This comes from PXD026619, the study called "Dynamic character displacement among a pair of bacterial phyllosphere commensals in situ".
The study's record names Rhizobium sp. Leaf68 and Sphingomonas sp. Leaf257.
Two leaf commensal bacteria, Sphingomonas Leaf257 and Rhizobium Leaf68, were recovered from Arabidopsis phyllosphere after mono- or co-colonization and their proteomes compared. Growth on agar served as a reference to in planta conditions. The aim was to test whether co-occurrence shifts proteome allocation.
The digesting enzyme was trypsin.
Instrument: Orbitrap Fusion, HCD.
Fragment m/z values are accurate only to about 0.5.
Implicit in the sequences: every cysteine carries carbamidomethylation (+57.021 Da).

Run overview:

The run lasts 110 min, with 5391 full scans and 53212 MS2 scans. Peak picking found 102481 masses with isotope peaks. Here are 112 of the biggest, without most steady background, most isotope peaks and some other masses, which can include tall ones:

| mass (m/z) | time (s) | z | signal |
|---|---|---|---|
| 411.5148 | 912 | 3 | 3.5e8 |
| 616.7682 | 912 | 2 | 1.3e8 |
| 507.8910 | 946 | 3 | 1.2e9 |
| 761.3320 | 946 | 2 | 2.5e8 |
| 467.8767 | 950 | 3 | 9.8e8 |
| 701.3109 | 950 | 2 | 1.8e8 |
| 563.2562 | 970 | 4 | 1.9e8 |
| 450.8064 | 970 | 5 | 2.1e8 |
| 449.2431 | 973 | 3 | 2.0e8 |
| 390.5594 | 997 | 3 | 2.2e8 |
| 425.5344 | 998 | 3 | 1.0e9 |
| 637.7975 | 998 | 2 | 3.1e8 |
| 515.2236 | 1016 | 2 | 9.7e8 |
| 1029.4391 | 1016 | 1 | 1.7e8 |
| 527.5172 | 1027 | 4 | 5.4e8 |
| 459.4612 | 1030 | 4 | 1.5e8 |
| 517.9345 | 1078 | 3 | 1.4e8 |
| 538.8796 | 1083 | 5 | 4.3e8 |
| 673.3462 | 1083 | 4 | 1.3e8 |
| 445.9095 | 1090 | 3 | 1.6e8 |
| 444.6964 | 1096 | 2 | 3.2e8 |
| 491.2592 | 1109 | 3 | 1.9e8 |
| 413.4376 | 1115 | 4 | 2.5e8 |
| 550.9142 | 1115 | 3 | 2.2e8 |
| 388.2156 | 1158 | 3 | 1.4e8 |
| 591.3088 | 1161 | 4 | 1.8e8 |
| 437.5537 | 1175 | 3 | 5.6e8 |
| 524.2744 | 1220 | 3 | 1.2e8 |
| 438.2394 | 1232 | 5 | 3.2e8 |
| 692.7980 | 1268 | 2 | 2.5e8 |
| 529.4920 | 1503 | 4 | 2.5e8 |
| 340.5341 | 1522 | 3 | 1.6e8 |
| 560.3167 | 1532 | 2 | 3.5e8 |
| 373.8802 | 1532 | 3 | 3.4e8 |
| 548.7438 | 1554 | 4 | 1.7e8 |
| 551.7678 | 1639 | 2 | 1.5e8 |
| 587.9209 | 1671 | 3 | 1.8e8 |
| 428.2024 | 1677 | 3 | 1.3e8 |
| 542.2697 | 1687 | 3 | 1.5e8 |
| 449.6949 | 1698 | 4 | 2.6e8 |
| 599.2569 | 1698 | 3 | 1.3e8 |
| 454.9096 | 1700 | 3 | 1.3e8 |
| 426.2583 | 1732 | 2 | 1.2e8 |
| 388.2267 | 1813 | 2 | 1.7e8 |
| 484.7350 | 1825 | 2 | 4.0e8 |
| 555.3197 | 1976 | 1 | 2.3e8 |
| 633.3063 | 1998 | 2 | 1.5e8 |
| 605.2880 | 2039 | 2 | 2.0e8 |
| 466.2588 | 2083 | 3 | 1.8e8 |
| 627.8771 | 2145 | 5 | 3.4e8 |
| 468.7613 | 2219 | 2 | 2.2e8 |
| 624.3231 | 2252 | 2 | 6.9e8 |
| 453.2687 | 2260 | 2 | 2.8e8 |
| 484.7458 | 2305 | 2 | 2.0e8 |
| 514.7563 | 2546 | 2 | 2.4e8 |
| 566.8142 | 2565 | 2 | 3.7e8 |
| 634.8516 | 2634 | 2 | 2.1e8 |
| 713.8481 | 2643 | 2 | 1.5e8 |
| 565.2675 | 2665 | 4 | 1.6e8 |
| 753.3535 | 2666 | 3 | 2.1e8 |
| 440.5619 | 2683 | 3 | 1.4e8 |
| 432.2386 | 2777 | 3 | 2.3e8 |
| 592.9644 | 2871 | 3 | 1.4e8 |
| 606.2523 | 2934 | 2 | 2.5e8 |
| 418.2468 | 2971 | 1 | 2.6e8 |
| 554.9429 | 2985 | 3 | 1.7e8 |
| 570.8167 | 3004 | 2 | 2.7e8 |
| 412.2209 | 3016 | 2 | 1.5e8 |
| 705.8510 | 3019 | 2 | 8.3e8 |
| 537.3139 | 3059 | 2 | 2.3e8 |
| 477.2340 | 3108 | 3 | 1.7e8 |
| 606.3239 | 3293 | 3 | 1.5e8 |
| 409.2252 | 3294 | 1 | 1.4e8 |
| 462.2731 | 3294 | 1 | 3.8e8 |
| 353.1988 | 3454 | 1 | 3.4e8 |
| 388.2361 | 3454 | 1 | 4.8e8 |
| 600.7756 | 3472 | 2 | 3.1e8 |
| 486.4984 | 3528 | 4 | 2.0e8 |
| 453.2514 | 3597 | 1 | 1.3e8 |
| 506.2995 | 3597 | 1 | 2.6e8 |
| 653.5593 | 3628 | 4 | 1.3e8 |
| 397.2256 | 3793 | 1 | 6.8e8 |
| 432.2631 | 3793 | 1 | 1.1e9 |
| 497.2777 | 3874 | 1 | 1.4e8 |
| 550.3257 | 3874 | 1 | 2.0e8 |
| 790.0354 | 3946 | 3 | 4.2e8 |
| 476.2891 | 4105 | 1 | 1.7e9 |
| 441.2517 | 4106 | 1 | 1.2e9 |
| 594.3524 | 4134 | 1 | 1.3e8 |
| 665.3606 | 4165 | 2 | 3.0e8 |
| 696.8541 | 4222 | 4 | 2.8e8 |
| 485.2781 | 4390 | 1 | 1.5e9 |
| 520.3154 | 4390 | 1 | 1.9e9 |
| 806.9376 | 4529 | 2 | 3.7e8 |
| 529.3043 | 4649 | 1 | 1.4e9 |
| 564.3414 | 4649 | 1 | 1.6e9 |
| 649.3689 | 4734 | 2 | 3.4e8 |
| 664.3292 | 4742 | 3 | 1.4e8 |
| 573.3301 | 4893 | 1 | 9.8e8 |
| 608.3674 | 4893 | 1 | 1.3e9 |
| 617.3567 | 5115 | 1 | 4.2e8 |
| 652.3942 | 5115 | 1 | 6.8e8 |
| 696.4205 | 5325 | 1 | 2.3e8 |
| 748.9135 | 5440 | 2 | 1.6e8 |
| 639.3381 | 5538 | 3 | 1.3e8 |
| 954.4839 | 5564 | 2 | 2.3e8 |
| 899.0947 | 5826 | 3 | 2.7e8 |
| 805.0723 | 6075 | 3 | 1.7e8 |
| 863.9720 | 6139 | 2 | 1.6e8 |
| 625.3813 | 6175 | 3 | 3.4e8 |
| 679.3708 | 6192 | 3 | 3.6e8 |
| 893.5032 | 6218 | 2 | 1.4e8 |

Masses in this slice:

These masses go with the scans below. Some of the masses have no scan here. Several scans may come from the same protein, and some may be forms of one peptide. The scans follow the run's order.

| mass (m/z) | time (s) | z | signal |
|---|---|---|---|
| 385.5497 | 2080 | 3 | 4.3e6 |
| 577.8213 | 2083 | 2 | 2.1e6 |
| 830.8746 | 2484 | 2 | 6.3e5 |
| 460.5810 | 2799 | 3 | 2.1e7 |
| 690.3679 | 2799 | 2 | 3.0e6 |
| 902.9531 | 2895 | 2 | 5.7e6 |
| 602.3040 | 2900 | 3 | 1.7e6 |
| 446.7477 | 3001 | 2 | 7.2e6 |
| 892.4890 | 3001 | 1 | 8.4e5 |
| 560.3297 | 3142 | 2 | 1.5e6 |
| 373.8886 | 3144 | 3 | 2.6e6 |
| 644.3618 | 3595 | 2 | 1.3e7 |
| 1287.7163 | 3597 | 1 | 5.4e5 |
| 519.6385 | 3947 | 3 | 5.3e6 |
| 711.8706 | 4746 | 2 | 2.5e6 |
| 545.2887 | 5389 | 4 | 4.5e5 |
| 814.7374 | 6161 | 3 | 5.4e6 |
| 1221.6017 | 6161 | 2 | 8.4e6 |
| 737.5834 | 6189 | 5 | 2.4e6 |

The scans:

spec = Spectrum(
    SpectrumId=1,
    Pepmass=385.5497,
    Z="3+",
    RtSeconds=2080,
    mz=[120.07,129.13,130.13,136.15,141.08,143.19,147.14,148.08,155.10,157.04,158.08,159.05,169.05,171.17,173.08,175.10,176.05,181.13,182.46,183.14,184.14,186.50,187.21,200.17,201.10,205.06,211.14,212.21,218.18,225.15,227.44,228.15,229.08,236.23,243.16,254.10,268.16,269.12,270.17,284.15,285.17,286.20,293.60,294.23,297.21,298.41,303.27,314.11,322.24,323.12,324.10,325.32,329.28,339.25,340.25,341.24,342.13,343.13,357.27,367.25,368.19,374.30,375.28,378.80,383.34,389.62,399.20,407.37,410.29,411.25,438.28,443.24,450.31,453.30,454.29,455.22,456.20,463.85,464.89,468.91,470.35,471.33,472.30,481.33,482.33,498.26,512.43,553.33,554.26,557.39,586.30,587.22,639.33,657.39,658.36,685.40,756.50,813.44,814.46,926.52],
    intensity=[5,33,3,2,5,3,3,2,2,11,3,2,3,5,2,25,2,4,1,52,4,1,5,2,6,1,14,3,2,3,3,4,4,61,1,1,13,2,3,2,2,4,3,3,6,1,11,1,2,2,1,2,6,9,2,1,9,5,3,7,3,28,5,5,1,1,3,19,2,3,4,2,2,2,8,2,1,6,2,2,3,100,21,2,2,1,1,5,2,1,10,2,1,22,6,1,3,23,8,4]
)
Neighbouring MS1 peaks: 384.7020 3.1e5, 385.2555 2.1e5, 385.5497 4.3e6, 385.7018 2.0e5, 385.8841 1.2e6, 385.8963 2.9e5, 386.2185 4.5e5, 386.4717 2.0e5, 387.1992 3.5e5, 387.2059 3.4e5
Assignment: MPIGVADPAKR [0.99]
Protein: C-type cytochrome (N4G62_07610, A0ABU5LPN6, Sphingomonas sanguinis)
Fragment annotation: 471.33 -> y4, 236.23 -> y4²⁺, 374.30 -> y3, 175.10 -> y1, 813.44 -> y8, 657.39 -> y6, 472.30 -> y4 isotope, 407.37 -> y8²⁺, 211.14 -> b2-H2O, 157.04 -> y1-H2O, 303.27 -> y2, 586.30 -> y5, 342.13 -> b3 or y10³⁺, 814.46 -> y8 isotope, 454.29 -> y4-NH3, 201.10 -> a2, 329.28 -> y6²⁺, 658.36 -> y6 isotope, 463.85 -> y9²⁺, 378.80 -> y7²⁺, 375.28 -> y3 isotope, 286.20 -> y2-NH3, 926.52 -> y9, 357.27 -> y3-NH3, 399.20 -> b4, 756.50 -> y7, 453.30 -> y4-H2O, 455.22 -> y4-NH3 isotope, 587.22 -> y5 isotope

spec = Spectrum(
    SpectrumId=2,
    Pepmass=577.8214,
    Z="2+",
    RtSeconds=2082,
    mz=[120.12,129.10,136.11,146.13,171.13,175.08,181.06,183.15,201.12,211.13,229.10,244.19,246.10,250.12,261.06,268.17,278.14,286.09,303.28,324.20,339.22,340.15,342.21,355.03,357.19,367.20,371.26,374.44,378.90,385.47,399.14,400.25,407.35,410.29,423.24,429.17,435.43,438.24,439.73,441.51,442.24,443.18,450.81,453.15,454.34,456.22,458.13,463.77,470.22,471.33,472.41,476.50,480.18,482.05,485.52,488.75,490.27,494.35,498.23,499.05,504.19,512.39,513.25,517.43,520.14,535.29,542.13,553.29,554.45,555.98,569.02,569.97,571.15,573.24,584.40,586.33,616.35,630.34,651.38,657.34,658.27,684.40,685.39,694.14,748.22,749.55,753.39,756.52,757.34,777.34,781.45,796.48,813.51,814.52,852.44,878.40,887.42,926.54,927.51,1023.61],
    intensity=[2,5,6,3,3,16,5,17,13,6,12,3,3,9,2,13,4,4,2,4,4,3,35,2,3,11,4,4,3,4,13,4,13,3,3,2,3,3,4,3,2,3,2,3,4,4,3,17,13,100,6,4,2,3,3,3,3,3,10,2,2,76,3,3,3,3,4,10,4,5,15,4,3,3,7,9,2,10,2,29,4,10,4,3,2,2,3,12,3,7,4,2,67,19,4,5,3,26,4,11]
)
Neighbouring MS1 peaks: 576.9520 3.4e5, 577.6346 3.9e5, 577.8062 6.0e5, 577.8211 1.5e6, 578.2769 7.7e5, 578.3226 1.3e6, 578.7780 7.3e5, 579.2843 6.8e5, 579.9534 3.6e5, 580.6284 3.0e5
Same neutral mass as scan 1, at another charge and at about the same time. Shared peaks include that scan's y4, y5, y6, y7, y8, y8²⁺, y9 and y9²⁺.
Assignment: MPIGVADPAKR [0.99]
Protein: C-type cytochrome (N4G62_07610, A0ABU5LPN6, Sphingomonas sanguinis)
Fragment annotation: 471.33 -> y4, 512.39 -> y10²⁺, 813.51 -> y8, 342.21 -> b3, 657.34 -> y6, 926.54 -> y9, 814.52 -> y8 isotope, 463.77 -> y9²⁺, 175.08 -> y1, 569.02 -> precursor-H2O²⁺, 399.14 -> b4, 201.12 -> a2, 407.35 -> y8²⁺, 229.10 -> b2, 756.52 -> y7, 1023.61 -> y10, 684.40 -> b7, 498.23 -> b5, 586.33 -> y5, 211.13 -> b2-H2O, 472.41 -> y4 isotope, 685.39 -> b7 isotope, 371.26 -> a4, 927.51 -> y9 isotope, 781.45 -> b8, 852.44 -> b9, 324.20 -> b3-H2O, 400.25 -> b4 isotope, 658.27 -> y6 isotope, 757.34 -> y7 isotope, 357.19 -> y3-NH3, 480.18 -> b5-H2O, 796.48 -> y8-NH3, 303.28 -> y2, 499.05 -> b5 isotope

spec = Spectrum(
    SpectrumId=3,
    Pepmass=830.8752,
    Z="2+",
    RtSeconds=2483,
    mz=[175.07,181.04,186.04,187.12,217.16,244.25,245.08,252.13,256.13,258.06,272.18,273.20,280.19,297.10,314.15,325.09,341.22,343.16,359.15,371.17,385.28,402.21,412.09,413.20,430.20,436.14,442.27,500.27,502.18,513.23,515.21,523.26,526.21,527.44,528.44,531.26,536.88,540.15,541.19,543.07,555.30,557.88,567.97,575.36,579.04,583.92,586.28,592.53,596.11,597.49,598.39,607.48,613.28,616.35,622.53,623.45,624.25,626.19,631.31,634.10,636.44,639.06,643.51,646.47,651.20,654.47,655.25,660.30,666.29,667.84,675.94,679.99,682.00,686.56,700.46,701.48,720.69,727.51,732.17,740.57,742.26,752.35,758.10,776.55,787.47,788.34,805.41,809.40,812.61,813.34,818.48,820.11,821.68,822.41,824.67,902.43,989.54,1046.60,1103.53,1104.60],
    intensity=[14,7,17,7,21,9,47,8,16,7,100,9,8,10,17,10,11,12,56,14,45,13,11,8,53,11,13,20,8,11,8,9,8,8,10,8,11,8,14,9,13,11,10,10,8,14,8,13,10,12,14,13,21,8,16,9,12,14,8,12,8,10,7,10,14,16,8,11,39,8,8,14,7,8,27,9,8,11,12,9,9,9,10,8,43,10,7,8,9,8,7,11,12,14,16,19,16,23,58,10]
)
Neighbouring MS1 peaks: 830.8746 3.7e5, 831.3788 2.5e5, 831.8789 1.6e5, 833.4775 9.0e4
Assignment: DENAQGGSDSSLDIPR [0.99]
Protein: Cell division protein FtsZ (ftsZ, A0ABU5LRY7, Sphingomonas sanguinis)
Fragment annotation: 272.18 -> y2, 1103.53 -> y11, 359.15 -> b3, 430.20 -> b4, 245.08 -> b2, 385.28 -> y3, 787.47 -> y7, 700.46 -> y6, 1046.60 -> y10, 613.28 -> y5, 217.16 -> a2, 500.27 -> y4, 902.43 -> y8, 989.54 -> y9, 541.19 -> b5-NH3, 175.07 -> y1, 402.21 -> a4, 341.22 -> b3-H2O, 412.09 -> b4-H2O, 1104.60 -> y11 isotope, 788.34 -> y7 isotope, 742.26 -> b8-NH3, 701.48 -> y6 isotope, 540.15 -> b5-H2O, 616.35 -> y12²⁺

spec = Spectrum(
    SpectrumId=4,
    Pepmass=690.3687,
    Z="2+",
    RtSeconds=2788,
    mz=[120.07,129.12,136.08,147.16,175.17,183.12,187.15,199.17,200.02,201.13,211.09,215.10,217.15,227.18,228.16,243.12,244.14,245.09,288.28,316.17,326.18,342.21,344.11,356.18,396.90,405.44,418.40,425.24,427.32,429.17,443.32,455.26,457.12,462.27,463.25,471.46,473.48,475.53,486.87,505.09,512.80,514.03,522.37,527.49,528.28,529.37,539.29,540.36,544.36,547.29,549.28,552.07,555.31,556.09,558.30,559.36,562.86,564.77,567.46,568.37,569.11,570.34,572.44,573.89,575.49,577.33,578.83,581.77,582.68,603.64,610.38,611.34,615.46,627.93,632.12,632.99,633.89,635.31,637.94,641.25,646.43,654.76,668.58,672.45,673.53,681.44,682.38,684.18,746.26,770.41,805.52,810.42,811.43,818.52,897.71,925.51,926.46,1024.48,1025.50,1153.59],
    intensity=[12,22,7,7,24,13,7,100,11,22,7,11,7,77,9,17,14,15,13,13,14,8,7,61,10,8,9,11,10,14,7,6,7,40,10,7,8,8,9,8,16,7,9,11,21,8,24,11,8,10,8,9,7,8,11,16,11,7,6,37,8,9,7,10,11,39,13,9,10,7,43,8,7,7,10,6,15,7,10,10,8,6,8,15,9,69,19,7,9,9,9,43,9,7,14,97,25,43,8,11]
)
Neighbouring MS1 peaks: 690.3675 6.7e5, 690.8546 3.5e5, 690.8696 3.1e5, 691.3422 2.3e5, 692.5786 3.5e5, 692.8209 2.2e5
Assignment: LLEVDEAANHIR [0.99]
Protein: Cell division protein FtsZ (ftsZ, A0ABU5LRY7, Sphingomonas sanguinis)
Fragment annotation: 199.17 -> a2, 925.51 -> y8, 227.18 -> b2, 356.18 -> b3, 1024.48 -> y9, 610.38 -> y5, 810.42 -> y7, 577.33 -> y10²⁺, 568.37 -> y10-H2O²⁺, 926.46 -> y8 isotope, 175.17 -> y1, 539.29 -> y4, 512.80 -> y9²⁺, 633.89 -> y11²⁺, 288.28 -> y2, 425.24 -> y3, 1153.59 -> y10, 540.36 -> y4 isotope, 427.32 -> a4, 811.43 -> y7 isotope, 570.34 -> b5, 770.41 -> b7, 1025.50 -> y9 isotope, 611.34 -> y5 isotope, 455.26 -> b4

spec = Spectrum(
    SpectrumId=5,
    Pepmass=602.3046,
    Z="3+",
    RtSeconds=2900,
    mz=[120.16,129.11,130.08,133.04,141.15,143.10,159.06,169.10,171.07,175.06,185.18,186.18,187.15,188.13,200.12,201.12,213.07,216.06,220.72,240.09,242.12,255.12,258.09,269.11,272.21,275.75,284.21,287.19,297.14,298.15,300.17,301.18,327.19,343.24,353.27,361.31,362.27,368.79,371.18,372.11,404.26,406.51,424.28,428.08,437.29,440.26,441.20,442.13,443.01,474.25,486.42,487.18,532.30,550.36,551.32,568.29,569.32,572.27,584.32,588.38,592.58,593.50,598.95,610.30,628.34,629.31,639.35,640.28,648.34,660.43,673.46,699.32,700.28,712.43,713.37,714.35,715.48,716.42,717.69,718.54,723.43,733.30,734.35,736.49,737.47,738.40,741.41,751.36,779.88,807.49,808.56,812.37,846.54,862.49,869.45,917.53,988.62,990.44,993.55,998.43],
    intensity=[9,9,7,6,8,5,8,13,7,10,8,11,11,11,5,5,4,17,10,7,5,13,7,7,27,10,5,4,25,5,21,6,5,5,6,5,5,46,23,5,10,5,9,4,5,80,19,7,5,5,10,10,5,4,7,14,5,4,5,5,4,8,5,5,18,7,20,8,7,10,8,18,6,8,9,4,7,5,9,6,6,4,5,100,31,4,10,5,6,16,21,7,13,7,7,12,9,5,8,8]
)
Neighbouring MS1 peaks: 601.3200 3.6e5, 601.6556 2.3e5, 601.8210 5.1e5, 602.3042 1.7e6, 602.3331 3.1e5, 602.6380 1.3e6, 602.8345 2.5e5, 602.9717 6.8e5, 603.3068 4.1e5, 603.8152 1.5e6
Assignment: WLAPGSEAGEAPAQPAPR [0.99]
Protein: Cell division protein FtsZ (ftsZ, A0ABU5LRY7, Sphingomonas sanguinis)
Fragment annotation: 736.49 -> y7, 440.26 -> y4, 368.79 -> y7²⁺, 737.47 -> y7 isotope, 272.21 -> y2, 371.18 -> b3, 300.17 -> b2, 639.35 -> y6, 441.20 -> y4 isotope, 807.49 -> y8, 568.29 -> y5, 255.12 -> y2-NH3, 220.72 -> y4²⁺, 404.26 -> y8²⁺, 660.43 -> y14-H2O²⁺, 175.06 -> y1, 741.41 -> b7, 713.37 -> a7, 993.55 -> y10, 640.28 -> y6 isotope, 998.43 -> b10, 551.32 -> y5-NH3, 869.45 -> b9, 812.37 -> b8, 569.32 -> y5 isotope, 372.11 -> b3 isotope

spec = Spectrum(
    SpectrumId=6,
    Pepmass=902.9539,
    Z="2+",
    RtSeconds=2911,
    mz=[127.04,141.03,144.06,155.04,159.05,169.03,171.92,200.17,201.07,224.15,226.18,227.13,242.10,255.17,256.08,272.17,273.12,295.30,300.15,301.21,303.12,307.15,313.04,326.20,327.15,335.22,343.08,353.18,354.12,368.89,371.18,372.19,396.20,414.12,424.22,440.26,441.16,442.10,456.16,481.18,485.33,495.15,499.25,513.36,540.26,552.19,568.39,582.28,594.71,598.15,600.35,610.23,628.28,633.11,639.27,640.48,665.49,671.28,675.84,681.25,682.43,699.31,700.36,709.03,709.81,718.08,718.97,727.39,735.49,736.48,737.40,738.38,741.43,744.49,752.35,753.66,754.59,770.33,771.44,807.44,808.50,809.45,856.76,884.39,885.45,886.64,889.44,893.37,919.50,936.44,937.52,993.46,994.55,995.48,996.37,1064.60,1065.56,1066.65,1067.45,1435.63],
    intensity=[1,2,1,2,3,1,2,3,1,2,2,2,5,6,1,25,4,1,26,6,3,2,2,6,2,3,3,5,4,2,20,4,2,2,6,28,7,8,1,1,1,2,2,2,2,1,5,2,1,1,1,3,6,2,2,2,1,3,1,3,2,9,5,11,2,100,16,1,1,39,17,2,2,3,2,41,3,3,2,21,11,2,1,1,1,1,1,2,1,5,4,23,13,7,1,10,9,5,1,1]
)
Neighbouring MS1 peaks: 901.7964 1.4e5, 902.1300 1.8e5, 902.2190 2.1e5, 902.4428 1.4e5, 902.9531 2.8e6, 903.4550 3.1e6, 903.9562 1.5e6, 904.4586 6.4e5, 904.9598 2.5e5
Same neutral mass as scan 5, at another charge and at about the same time. Recurring here: scan 5's b2, b3, b7, y4, y5, y7, y8 and y10.
Assignment: WLAPGSEAGEAPAQPAPR [0.99]
Protein: Cell division protein FtsZ (ftsZ, A0ABU5LRY7, Sphingomonas sanguinis)
Fragment annotation: 718.08 -> y15²⁺, 753.66 -> y16²⁺, 736.48 -> y7, 440.26 -> y4, 300.15 -> b2, 272.17 -> y2 or a2, 993.46 -> y10, 807.44 -> y8, 371.18 -> b3, 737.40 -> y7 isotope, 994.55 -> y10 isotope, 808.50 -> y8 isotope, 709.03 -> y15-H2O²⁺, 1064.60 -> y11, 441.16 -> y4 isotope, 255.17 -> y2-NH3, 326.20 -> y3-NH3, 353.18 -> b3-H2O, 568.39 -> y5, 936.44 -> y9, 937.52 -> y9 isotope, 372.19 -> b3 isotope, 741.43 -> b7

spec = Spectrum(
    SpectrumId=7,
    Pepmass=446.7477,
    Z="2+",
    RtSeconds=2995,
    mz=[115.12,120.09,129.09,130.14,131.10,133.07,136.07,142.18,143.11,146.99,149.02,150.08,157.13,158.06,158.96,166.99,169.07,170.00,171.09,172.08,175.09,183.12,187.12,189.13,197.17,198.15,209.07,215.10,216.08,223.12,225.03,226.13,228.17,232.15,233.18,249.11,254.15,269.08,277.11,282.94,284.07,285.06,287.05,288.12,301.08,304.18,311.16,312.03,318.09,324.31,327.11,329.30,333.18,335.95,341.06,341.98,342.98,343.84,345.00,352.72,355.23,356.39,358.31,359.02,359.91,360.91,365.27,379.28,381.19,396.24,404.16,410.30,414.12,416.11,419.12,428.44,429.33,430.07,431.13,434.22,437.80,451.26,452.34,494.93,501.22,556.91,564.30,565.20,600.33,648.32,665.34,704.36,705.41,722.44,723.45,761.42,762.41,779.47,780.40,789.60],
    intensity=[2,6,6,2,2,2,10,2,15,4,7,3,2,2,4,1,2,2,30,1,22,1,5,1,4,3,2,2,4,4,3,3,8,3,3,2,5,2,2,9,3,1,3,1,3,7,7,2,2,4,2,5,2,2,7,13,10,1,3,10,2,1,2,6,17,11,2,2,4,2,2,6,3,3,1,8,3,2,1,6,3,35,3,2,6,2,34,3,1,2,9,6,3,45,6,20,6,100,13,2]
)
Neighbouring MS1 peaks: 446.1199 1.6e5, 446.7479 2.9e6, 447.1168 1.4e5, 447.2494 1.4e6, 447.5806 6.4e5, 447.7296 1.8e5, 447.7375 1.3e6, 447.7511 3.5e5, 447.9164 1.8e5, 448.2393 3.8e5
Assignment: LGGTLFER [0.99]
Protein: Cell division protein FtsZ (ftsZ, A0ABU5LRY7, Sphingomonas sanguinis)
Fragment annotation: 779.47 -> y7, 722.44 -> y6, 451.26 -> y3, 564.30 -> y4, 171.09 -> b2, 175.09 -> y1, 761.42 -> y7-H2O, 143.11 -> a2, 780.40 -> y7 isotope, 352.72 -> y6-H2O²⁺, 665.34 -> y5, 282.94 -> y4²⁺, 228.17 -> b3, 304.18 -> y2, 311.16 -> b4-H2O, 704.36 -> y6-H2O, 434.22 -> y3-NH3, 120.09 -> imm F, 723.45 -> y6 isotope, 329.30 -> b4, 452.34 -> y3 isotope, 565.20 -> y4 isotope, 158.06 -> y1-NH3

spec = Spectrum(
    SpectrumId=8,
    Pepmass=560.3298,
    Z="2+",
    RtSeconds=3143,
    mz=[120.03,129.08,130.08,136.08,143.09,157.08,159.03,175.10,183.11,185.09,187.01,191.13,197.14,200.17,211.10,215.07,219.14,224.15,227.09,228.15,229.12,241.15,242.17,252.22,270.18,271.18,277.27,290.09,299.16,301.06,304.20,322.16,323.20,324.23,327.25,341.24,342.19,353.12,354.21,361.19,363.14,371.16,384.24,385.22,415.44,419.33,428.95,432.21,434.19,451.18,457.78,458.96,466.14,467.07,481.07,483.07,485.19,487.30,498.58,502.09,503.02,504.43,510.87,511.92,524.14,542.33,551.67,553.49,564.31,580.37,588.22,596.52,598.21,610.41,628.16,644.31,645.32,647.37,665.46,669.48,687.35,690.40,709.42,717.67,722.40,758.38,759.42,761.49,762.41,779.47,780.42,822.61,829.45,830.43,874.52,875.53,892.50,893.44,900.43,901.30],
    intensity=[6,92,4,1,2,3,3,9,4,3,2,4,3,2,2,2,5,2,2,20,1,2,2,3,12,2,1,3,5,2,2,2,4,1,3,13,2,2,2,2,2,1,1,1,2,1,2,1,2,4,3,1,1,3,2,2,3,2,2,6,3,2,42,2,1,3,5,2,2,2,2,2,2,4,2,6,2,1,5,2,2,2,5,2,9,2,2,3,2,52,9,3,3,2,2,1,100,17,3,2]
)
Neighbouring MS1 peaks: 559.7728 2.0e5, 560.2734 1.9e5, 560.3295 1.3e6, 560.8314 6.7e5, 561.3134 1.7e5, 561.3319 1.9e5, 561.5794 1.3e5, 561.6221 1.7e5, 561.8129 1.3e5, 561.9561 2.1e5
Against scan 7, this peptide measures about 227.16 Da heavier. Recurring here: scan 7's y1, y3, y4, y5, y6 and y7.
Assignment: VKLGGTLFER [0.99]
Protein: Cell division protein FtsZ (ftsZ, A0ABU5LRY7, Sphingomonas sanguinis)
Fragment annotation: 892.50 -> y8, 779.47 -> y7, 510.87 -> y9²⁺, 228.15 -> b2, 893.44 -> y8 isotope, 341.24 -> b3, 722.40 -> y6, 780.42 -> y7 isotope, 175.10 -> y1, 120.03 -> imm F, 665.46 -> y5, 323.20 -> b3-H2O, 451.18 -> y3, 157.08 -> y1-H2O, 761.49 -> y7-H2O, 564.31 -> y4, 211.10 -> b2-NH3, 874.52 -> y8-H2O, 434.19 -> y3-NH3, 875.53 -> y8-H2O isotope

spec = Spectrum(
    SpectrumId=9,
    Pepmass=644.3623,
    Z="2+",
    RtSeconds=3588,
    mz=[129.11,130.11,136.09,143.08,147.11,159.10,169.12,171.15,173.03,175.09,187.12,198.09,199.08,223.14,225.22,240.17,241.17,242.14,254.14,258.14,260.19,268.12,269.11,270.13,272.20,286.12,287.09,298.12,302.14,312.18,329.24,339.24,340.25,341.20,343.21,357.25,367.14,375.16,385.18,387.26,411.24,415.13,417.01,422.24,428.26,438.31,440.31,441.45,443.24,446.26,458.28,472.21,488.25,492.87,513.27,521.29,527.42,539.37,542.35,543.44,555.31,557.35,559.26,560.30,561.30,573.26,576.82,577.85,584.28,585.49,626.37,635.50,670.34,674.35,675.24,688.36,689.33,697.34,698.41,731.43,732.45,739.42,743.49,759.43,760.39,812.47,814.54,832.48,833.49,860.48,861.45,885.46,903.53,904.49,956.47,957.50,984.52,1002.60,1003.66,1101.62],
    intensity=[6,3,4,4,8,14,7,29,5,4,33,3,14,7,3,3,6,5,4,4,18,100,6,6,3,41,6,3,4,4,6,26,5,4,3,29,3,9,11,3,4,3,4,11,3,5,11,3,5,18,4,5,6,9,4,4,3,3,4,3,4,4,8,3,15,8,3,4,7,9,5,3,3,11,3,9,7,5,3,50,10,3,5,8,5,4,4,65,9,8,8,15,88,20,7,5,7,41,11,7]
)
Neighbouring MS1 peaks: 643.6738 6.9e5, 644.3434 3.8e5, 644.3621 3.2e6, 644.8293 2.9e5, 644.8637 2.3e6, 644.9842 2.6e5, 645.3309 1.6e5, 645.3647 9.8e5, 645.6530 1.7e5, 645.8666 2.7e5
Assignment: VSVVATGIDADLK [0.99]
Protein: Cell division protein FtsZ (ftsZ, A0ABU5LRY7, Sphingomonas sanguinis)
Fragment annotation: 268.12 -> b3-H2O, 903.53 -> y9, 832.48 -> y8, 731.43 -> y7, 1002.60 -> y10, 286.12 -> b3, 187.12 -> b2, 357.25 -> a4 or y3-H2O, 904.49 -> y9 isotope, 446.26 -> y4, 260.19 -> y2, 561.30 -> y5, 885.46 -> y9-H2O, 159.10 -> a2, 674.35 -> y6, 385.18 -> b4, 1003.66 -> y10 isotope, 732.45 -> y7 isotope, 833.49 -> y8 isotope, 492.87 -> y10-H2O²⁺, 375.16 -> y3, 147.11 -> y1, 169.12 -> b2-H2O, 984.52 -> y10-H2O, 1101.62 -> y11, 129.11 -> y1-H2O, 438.31 -> b5-H2O, 557.35 -> b6, 258.14 -> a3, 539.37 -> b6-H2O, 675.24 -> y6 isotope

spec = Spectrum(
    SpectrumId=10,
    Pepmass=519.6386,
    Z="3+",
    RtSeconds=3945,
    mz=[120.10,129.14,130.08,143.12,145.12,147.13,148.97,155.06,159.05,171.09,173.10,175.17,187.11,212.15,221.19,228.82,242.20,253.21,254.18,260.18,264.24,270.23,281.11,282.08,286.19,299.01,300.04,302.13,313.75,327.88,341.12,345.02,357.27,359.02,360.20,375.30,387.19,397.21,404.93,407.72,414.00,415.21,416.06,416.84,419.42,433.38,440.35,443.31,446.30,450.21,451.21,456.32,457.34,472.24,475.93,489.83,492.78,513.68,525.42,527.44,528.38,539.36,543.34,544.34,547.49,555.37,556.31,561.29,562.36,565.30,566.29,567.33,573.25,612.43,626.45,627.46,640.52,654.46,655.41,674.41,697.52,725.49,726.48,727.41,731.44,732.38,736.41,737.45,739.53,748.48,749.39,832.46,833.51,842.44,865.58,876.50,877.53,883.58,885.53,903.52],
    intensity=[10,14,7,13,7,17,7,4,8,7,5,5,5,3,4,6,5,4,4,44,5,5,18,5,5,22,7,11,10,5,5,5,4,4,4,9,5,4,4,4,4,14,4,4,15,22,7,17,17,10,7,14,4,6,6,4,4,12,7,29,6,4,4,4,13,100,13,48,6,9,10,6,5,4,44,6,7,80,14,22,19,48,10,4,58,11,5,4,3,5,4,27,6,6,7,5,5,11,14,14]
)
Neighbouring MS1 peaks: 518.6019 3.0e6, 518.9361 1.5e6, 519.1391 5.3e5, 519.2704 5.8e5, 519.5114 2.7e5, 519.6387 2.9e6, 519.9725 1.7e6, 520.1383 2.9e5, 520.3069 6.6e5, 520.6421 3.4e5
Relative to scan 9, this peptide measures about 269.18 Da heavier. The peaks in common include scan 9's y2, y3, y4, y5, y6, y7, y8 and y9. Shifted by that mass: scan 9's b2 to 456.32 (b4 here), b3 to 555.37 (b5 here), b4 to 654.46 (b6 here).
Assignment: IRVSVVATGIDADLK [0.99]
Protein: Cell division protein FtsZ (ftsZ, A0ABU5LRY7, Sphingomonas sanguinis)
Fragment annotation: 555.37 -> b5, 654.46 -> b6, 731.44 -> y7, 561.29 -> y5, 725.49 -> b7, 626.45 -> a6, 260.18 -> y2, 832.46 -> y8, 433.38 -> b9-H2O²⁺, 674.41 -> y6, 446.30 -> y4, 443.31 -> y9-H2O²⁺, 147.13 -> y1, 885.53 -> y9-H2O, 903.52 -> y9, 655.41 -> b6 isotope, 456.32 -> b4, 129.14 -> y1-H2O, 547.49 -> b11-H2O²⁺, 513.68 -> precursor-H2O³⁺, 883.58 -> b9, 732.38 -> y7 isotope, 726.48 -> b7 isotope, 375.30 -> y3, 562.36 -> y5 isotope, 833.51 -> y8 isotope, 270.23 -> b2, 253.21 -> b2-NH3, 457.34 -> b4 isotope

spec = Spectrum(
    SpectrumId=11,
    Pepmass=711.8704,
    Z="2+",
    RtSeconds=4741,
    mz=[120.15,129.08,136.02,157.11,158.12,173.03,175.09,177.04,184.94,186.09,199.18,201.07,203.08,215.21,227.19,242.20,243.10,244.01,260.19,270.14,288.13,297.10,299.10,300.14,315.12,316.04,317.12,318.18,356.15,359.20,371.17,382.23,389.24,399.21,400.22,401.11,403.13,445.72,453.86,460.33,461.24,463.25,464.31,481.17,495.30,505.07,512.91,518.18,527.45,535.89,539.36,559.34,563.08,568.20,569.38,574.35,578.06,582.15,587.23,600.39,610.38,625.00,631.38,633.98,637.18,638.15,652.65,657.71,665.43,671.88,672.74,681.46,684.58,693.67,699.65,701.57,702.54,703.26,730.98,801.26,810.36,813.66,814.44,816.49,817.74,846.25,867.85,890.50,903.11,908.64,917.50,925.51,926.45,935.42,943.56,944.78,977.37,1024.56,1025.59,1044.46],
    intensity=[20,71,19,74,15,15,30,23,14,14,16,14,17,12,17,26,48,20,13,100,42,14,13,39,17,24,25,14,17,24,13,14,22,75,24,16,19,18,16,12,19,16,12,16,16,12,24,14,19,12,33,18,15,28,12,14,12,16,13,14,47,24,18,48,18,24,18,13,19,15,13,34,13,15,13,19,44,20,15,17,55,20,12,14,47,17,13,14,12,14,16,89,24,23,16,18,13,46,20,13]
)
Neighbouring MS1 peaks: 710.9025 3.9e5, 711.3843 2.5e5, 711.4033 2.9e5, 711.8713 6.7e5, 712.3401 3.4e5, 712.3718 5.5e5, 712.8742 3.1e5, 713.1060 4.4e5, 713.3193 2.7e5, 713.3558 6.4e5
Relative to scan 4, this peptide measures about 43.00 Da heavier. Recurring here: scan 4's y2, y4, y5, y7, y8, y9, y9²⁺ and y11²⁺. Shifted by that mass: that scan's b2 to 270.14, b3 to 399.21.
Assignment: [+43.0058]-LLEVDEAANHIR [0.90]
Protein: Cell division protein FtsZ (ftsZ, A0ABU5LRY7, Sphingomonas sanguinis)
Fragment annotation: 270.14 -> b2, 925.51 -> y8, 399.21 -> b3, 157.11 -> b1, 129.08 -> a1, 810.36 -> y7, 633.98 -> y11²⁺, 610.38 -> y5, 1024.56 -> y9, 702.54 -> precursor-H2O²⁺, 288.13 -> y2, 681.46 -> y6, 539.36 -> y4, 175.09 -> y1, 242.20 -> a2, 926.45 -> y8 isotope, 512.91 -> y9²⁺, 400.22 -> b3 isotope, 1025.59 -> y9 isotope, 463.25 -> y8²⁺, 371.17 -> a3

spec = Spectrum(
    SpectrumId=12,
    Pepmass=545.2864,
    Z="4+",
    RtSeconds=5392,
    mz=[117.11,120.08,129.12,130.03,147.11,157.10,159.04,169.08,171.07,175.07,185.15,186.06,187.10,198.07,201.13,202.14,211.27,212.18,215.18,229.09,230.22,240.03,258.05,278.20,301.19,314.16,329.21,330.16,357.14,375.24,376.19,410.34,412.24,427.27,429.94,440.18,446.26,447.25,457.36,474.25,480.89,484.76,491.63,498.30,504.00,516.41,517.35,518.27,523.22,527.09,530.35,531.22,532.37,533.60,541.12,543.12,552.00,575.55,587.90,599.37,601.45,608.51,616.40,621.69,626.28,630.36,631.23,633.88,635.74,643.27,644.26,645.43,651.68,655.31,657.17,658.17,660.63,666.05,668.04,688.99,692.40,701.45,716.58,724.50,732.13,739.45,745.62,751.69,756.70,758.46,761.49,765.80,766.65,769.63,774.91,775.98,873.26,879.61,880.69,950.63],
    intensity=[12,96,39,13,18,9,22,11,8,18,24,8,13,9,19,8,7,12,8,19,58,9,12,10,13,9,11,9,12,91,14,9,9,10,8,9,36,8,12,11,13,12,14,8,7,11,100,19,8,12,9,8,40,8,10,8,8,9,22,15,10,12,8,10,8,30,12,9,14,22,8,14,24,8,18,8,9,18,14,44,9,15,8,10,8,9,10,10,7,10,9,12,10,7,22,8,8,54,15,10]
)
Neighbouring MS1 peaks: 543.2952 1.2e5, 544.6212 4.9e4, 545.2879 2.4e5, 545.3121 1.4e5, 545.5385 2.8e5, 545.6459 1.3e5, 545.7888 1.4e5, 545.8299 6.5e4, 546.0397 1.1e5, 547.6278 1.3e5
Assignment: ASGLKWDDKTLDAFIAAPMK [0.99]
Protein: C-type cytochrome (N4G62_07610, A0ABU5LPN6, Sphingomonas sanguinis)
Fragment annotation: 517.35 -> y5, 120.08 -> imm F, 375.24 -> y3, 129.12 -> y1-H2O, 446.26 -> y4, 630.36 -> y6, 643.27 -> b6, 774.91 -> b14²⁺, 229.09 -> b5²⁺, 518.27 -> y5 isotope, 666.05 -> b12²⁺, 147.11 -> y1, 701.45 -> b13²⁺, 376.19 -> y3 isotope, 301.19 -> a4, 631.23 -> y6 isotope, 457.36 -> b5, 608.51 -> b11²⁺, 329.21 -> b4, 758.46 -> b7, 278.20 -> y2, 198.07 -> b3-H2O, 552.00 -> b10²⁺, 644.26 -> b6 isotope, 447.25 -> y4 isotope, 626.28 -> b6-NH3

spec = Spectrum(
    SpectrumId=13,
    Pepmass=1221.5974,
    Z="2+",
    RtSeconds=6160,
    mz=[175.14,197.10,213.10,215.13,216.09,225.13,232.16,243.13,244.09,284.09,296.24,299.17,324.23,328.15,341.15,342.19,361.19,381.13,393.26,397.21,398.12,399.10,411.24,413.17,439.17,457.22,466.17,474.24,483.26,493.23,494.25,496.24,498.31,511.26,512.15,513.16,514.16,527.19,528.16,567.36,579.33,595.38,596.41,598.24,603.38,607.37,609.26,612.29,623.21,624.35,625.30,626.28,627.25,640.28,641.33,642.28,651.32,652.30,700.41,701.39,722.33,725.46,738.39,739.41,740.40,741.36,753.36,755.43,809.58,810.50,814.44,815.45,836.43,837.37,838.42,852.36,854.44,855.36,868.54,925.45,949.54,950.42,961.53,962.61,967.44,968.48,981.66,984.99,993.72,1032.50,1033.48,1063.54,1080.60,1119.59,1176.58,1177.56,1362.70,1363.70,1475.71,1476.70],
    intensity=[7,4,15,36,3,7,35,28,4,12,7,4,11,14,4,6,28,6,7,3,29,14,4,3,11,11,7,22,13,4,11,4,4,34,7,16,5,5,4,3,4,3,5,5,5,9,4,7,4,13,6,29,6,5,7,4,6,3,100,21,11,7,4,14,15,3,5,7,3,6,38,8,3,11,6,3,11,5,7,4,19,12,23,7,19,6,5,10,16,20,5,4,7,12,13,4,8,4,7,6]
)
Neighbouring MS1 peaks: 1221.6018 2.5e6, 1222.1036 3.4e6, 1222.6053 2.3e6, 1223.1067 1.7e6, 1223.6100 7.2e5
Assignment: ELVDPDANIIWGSAFNPELEGR [0.99]
Protein: Cell division protein FtsZ (ftsZ, A0ABU5LRY7, Sphingomonas sanguinis)
Fragment annotation: 700.41 -> y6, 814.44 -> y7, 215.13 -> a2, 232.16 -> y2, 361.19 -> y3, 243.13 -> b2, 961.53 -> y8, 474.24 -> y4, 701.39 -> y6 isotope, 1032.50 -> y9, 949.54 -> b9-H2O, 967.44 -> b9, 993.72 -> y18²⁺, 740.40 -> b7, 1176.58 -> y11, 1119.59 -> y10, 457.22 -> b4, 439.17 -> b4-H2O, 324.23 -> b3-H2O, 837.37 -> b8-NH3, 722.33 -> b7-H2O, 854.44 -> b8, 815.45 -> y7 isotope, 1362.70 -> y12, 1475.71 -> y13, 641.33 -> a6, 962.61 -> y8 isotope, 175.14 -> y1, 1080.60 -> b10, 225.13 -> b2-H2O, 342.19 -> b3, 838.42 -> b8-NH3 isotope, 651.32 -> b6-H2O, 968.48 -> b9 isotope, 1476.70 -> y13 isotope, 1033.48 -> y9 isotope, 855.36 -> b8 isotope, 603.38 -> y5, 1177.56 -> y11 isotope, 738.39 -> y13²⁺, 1063.54 -> b10-NH3, 1363.70 -> y12 isotope, 836.43 -> b8-H2O, 741.36 -> b7 isotope

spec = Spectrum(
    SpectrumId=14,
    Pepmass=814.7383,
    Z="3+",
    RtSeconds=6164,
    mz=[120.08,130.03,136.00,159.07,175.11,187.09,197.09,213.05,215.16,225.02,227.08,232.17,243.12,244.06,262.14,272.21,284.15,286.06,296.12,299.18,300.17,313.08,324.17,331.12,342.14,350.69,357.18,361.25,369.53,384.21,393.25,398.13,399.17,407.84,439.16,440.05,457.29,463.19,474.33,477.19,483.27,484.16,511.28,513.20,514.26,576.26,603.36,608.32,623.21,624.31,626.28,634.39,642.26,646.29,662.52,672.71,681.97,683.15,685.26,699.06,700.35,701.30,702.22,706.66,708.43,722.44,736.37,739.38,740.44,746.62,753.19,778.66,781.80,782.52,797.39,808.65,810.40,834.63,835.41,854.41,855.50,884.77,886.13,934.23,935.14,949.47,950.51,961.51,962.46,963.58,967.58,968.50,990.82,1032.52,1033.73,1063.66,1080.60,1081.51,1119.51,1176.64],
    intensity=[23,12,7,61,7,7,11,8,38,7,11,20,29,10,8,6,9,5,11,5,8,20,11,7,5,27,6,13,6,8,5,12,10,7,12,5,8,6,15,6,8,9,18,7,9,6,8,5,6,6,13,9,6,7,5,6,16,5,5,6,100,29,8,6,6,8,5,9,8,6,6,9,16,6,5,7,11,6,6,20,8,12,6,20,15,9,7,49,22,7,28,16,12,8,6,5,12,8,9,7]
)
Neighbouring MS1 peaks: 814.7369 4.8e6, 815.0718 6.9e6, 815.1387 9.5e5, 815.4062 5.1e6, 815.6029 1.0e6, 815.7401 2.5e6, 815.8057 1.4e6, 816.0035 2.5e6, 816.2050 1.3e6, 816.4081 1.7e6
The same neutral mass as scan 13, in a different charge state and at about the same time. Shared peaks include scan 13's y3, y4, y5, y6, y8, y9, y10 and y11.
Assignment: ELVDPDANIIWGSAFNPELEGR [0.99]
Protein: Cell division protein FtsZ (ftsZ, A0ABU5LRY7, Sphingomonas sanguinis)
Fragment annotation: 700.35 -> y6, 159.07 -> imm W, 961.51 -> y8, 215.16 -> a2, 243.12 -> b2, 701.30 -> y6 isotope, 967.58 -> b9, 350.69 -> y6²⁺, 120.08 -> imm F, 962.46 -> y8 isotope, 232.17 -> y2, 854.41 -> b8, 968.50 -> b9 isotope, 681.97 -> y12²⁺, 474.33 -> y4, 361.25 -> y3, 439.16 -> b4-H2O, 1080.60 -> b10, 324.17 -> b3-H2O, 949.47 -> b9-H2O, 1119.51 -> y10, 1032.52 -> y9, 603.36 -> y5, 855.50 -> b8 isotope, 722.44 -> b7-H2O, 1081.51 -> b10 isotope, 1176.64 -> y11, 175.11 -> y1, 342.14 -> b3, 797.39 -> y7-NH3, 662.52 -> b12²⁺

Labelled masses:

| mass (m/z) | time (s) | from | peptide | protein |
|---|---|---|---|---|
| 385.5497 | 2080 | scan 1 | MPIGVADPAKR | C-type cytochrome (A0ABU5LPN6) |
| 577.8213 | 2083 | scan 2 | MPIGVADPAKR | C-type cytochrome (A0ABU5LPN6) |
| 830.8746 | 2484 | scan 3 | DENAQGGSDSSLDIPR | ftsZ |
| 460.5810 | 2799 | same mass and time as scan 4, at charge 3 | LLEVDEAANHIR | ftsZ |
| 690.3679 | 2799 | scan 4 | LLEVDEAANHIR | ftsZ |
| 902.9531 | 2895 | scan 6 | WLAPGSEAGEAPAQPAPR | ftsZ |
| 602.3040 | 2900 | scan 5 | WLAPGSEAGEAPAQPAPR | ftsZ |
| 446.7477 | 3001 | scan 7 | LGGTLFER | ftsZ |
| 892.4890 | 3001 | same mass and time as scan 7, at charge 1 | LGGTLFER | ftsZ |
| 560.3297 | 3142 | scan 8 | VKLGGTLFER | ftsZ |
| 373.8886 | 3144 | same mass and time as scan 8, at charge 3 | VKLGGTLFER | ftsZ |
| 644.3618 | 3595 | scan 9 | VSVVATGIDADLK | ftsZ |
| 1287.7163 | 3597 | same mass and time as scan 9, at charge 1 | VSVVATGIDADLK | ftsZ |
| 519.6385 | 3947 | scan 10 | IRVSVVATGIDADLK | ftsZ |
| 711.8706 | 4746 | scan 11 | [+43.0058]-LLEVDEAANHIR | ftsZ |
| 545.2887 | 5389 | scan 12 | ASGLKWDDKTLDAFIAAPMK | C-type cytochrome (A0ABU5LPN6) |
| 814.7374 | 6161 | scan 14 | ELVDPDANIIWGSAFNPELEGR | ftsZ |
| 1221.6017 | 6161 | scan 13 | ELVDPDANIIWGSAFNPELEGR | ftsZ |
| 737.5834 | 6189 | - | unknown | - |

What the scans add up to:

- Scans 1, 2 and 12: 2 peptides of C-type cytochrome (N4G62_07610, A0ABU5LPN6, Sphingomonas sanguinis). These scans cover residues 81-100 and 107-117 of its 130 residues.
- Scans 3, 4, 5, 6, 7, 8, 9, 10, 11, 13 and 14: 8 peptides of Cell division protein FtsZ (ftsZ, A0ABU5LRY7, Sphingomonas sanguinis). These scans cover residues 276-324, 448-475 and 486-501 of its 509 residues.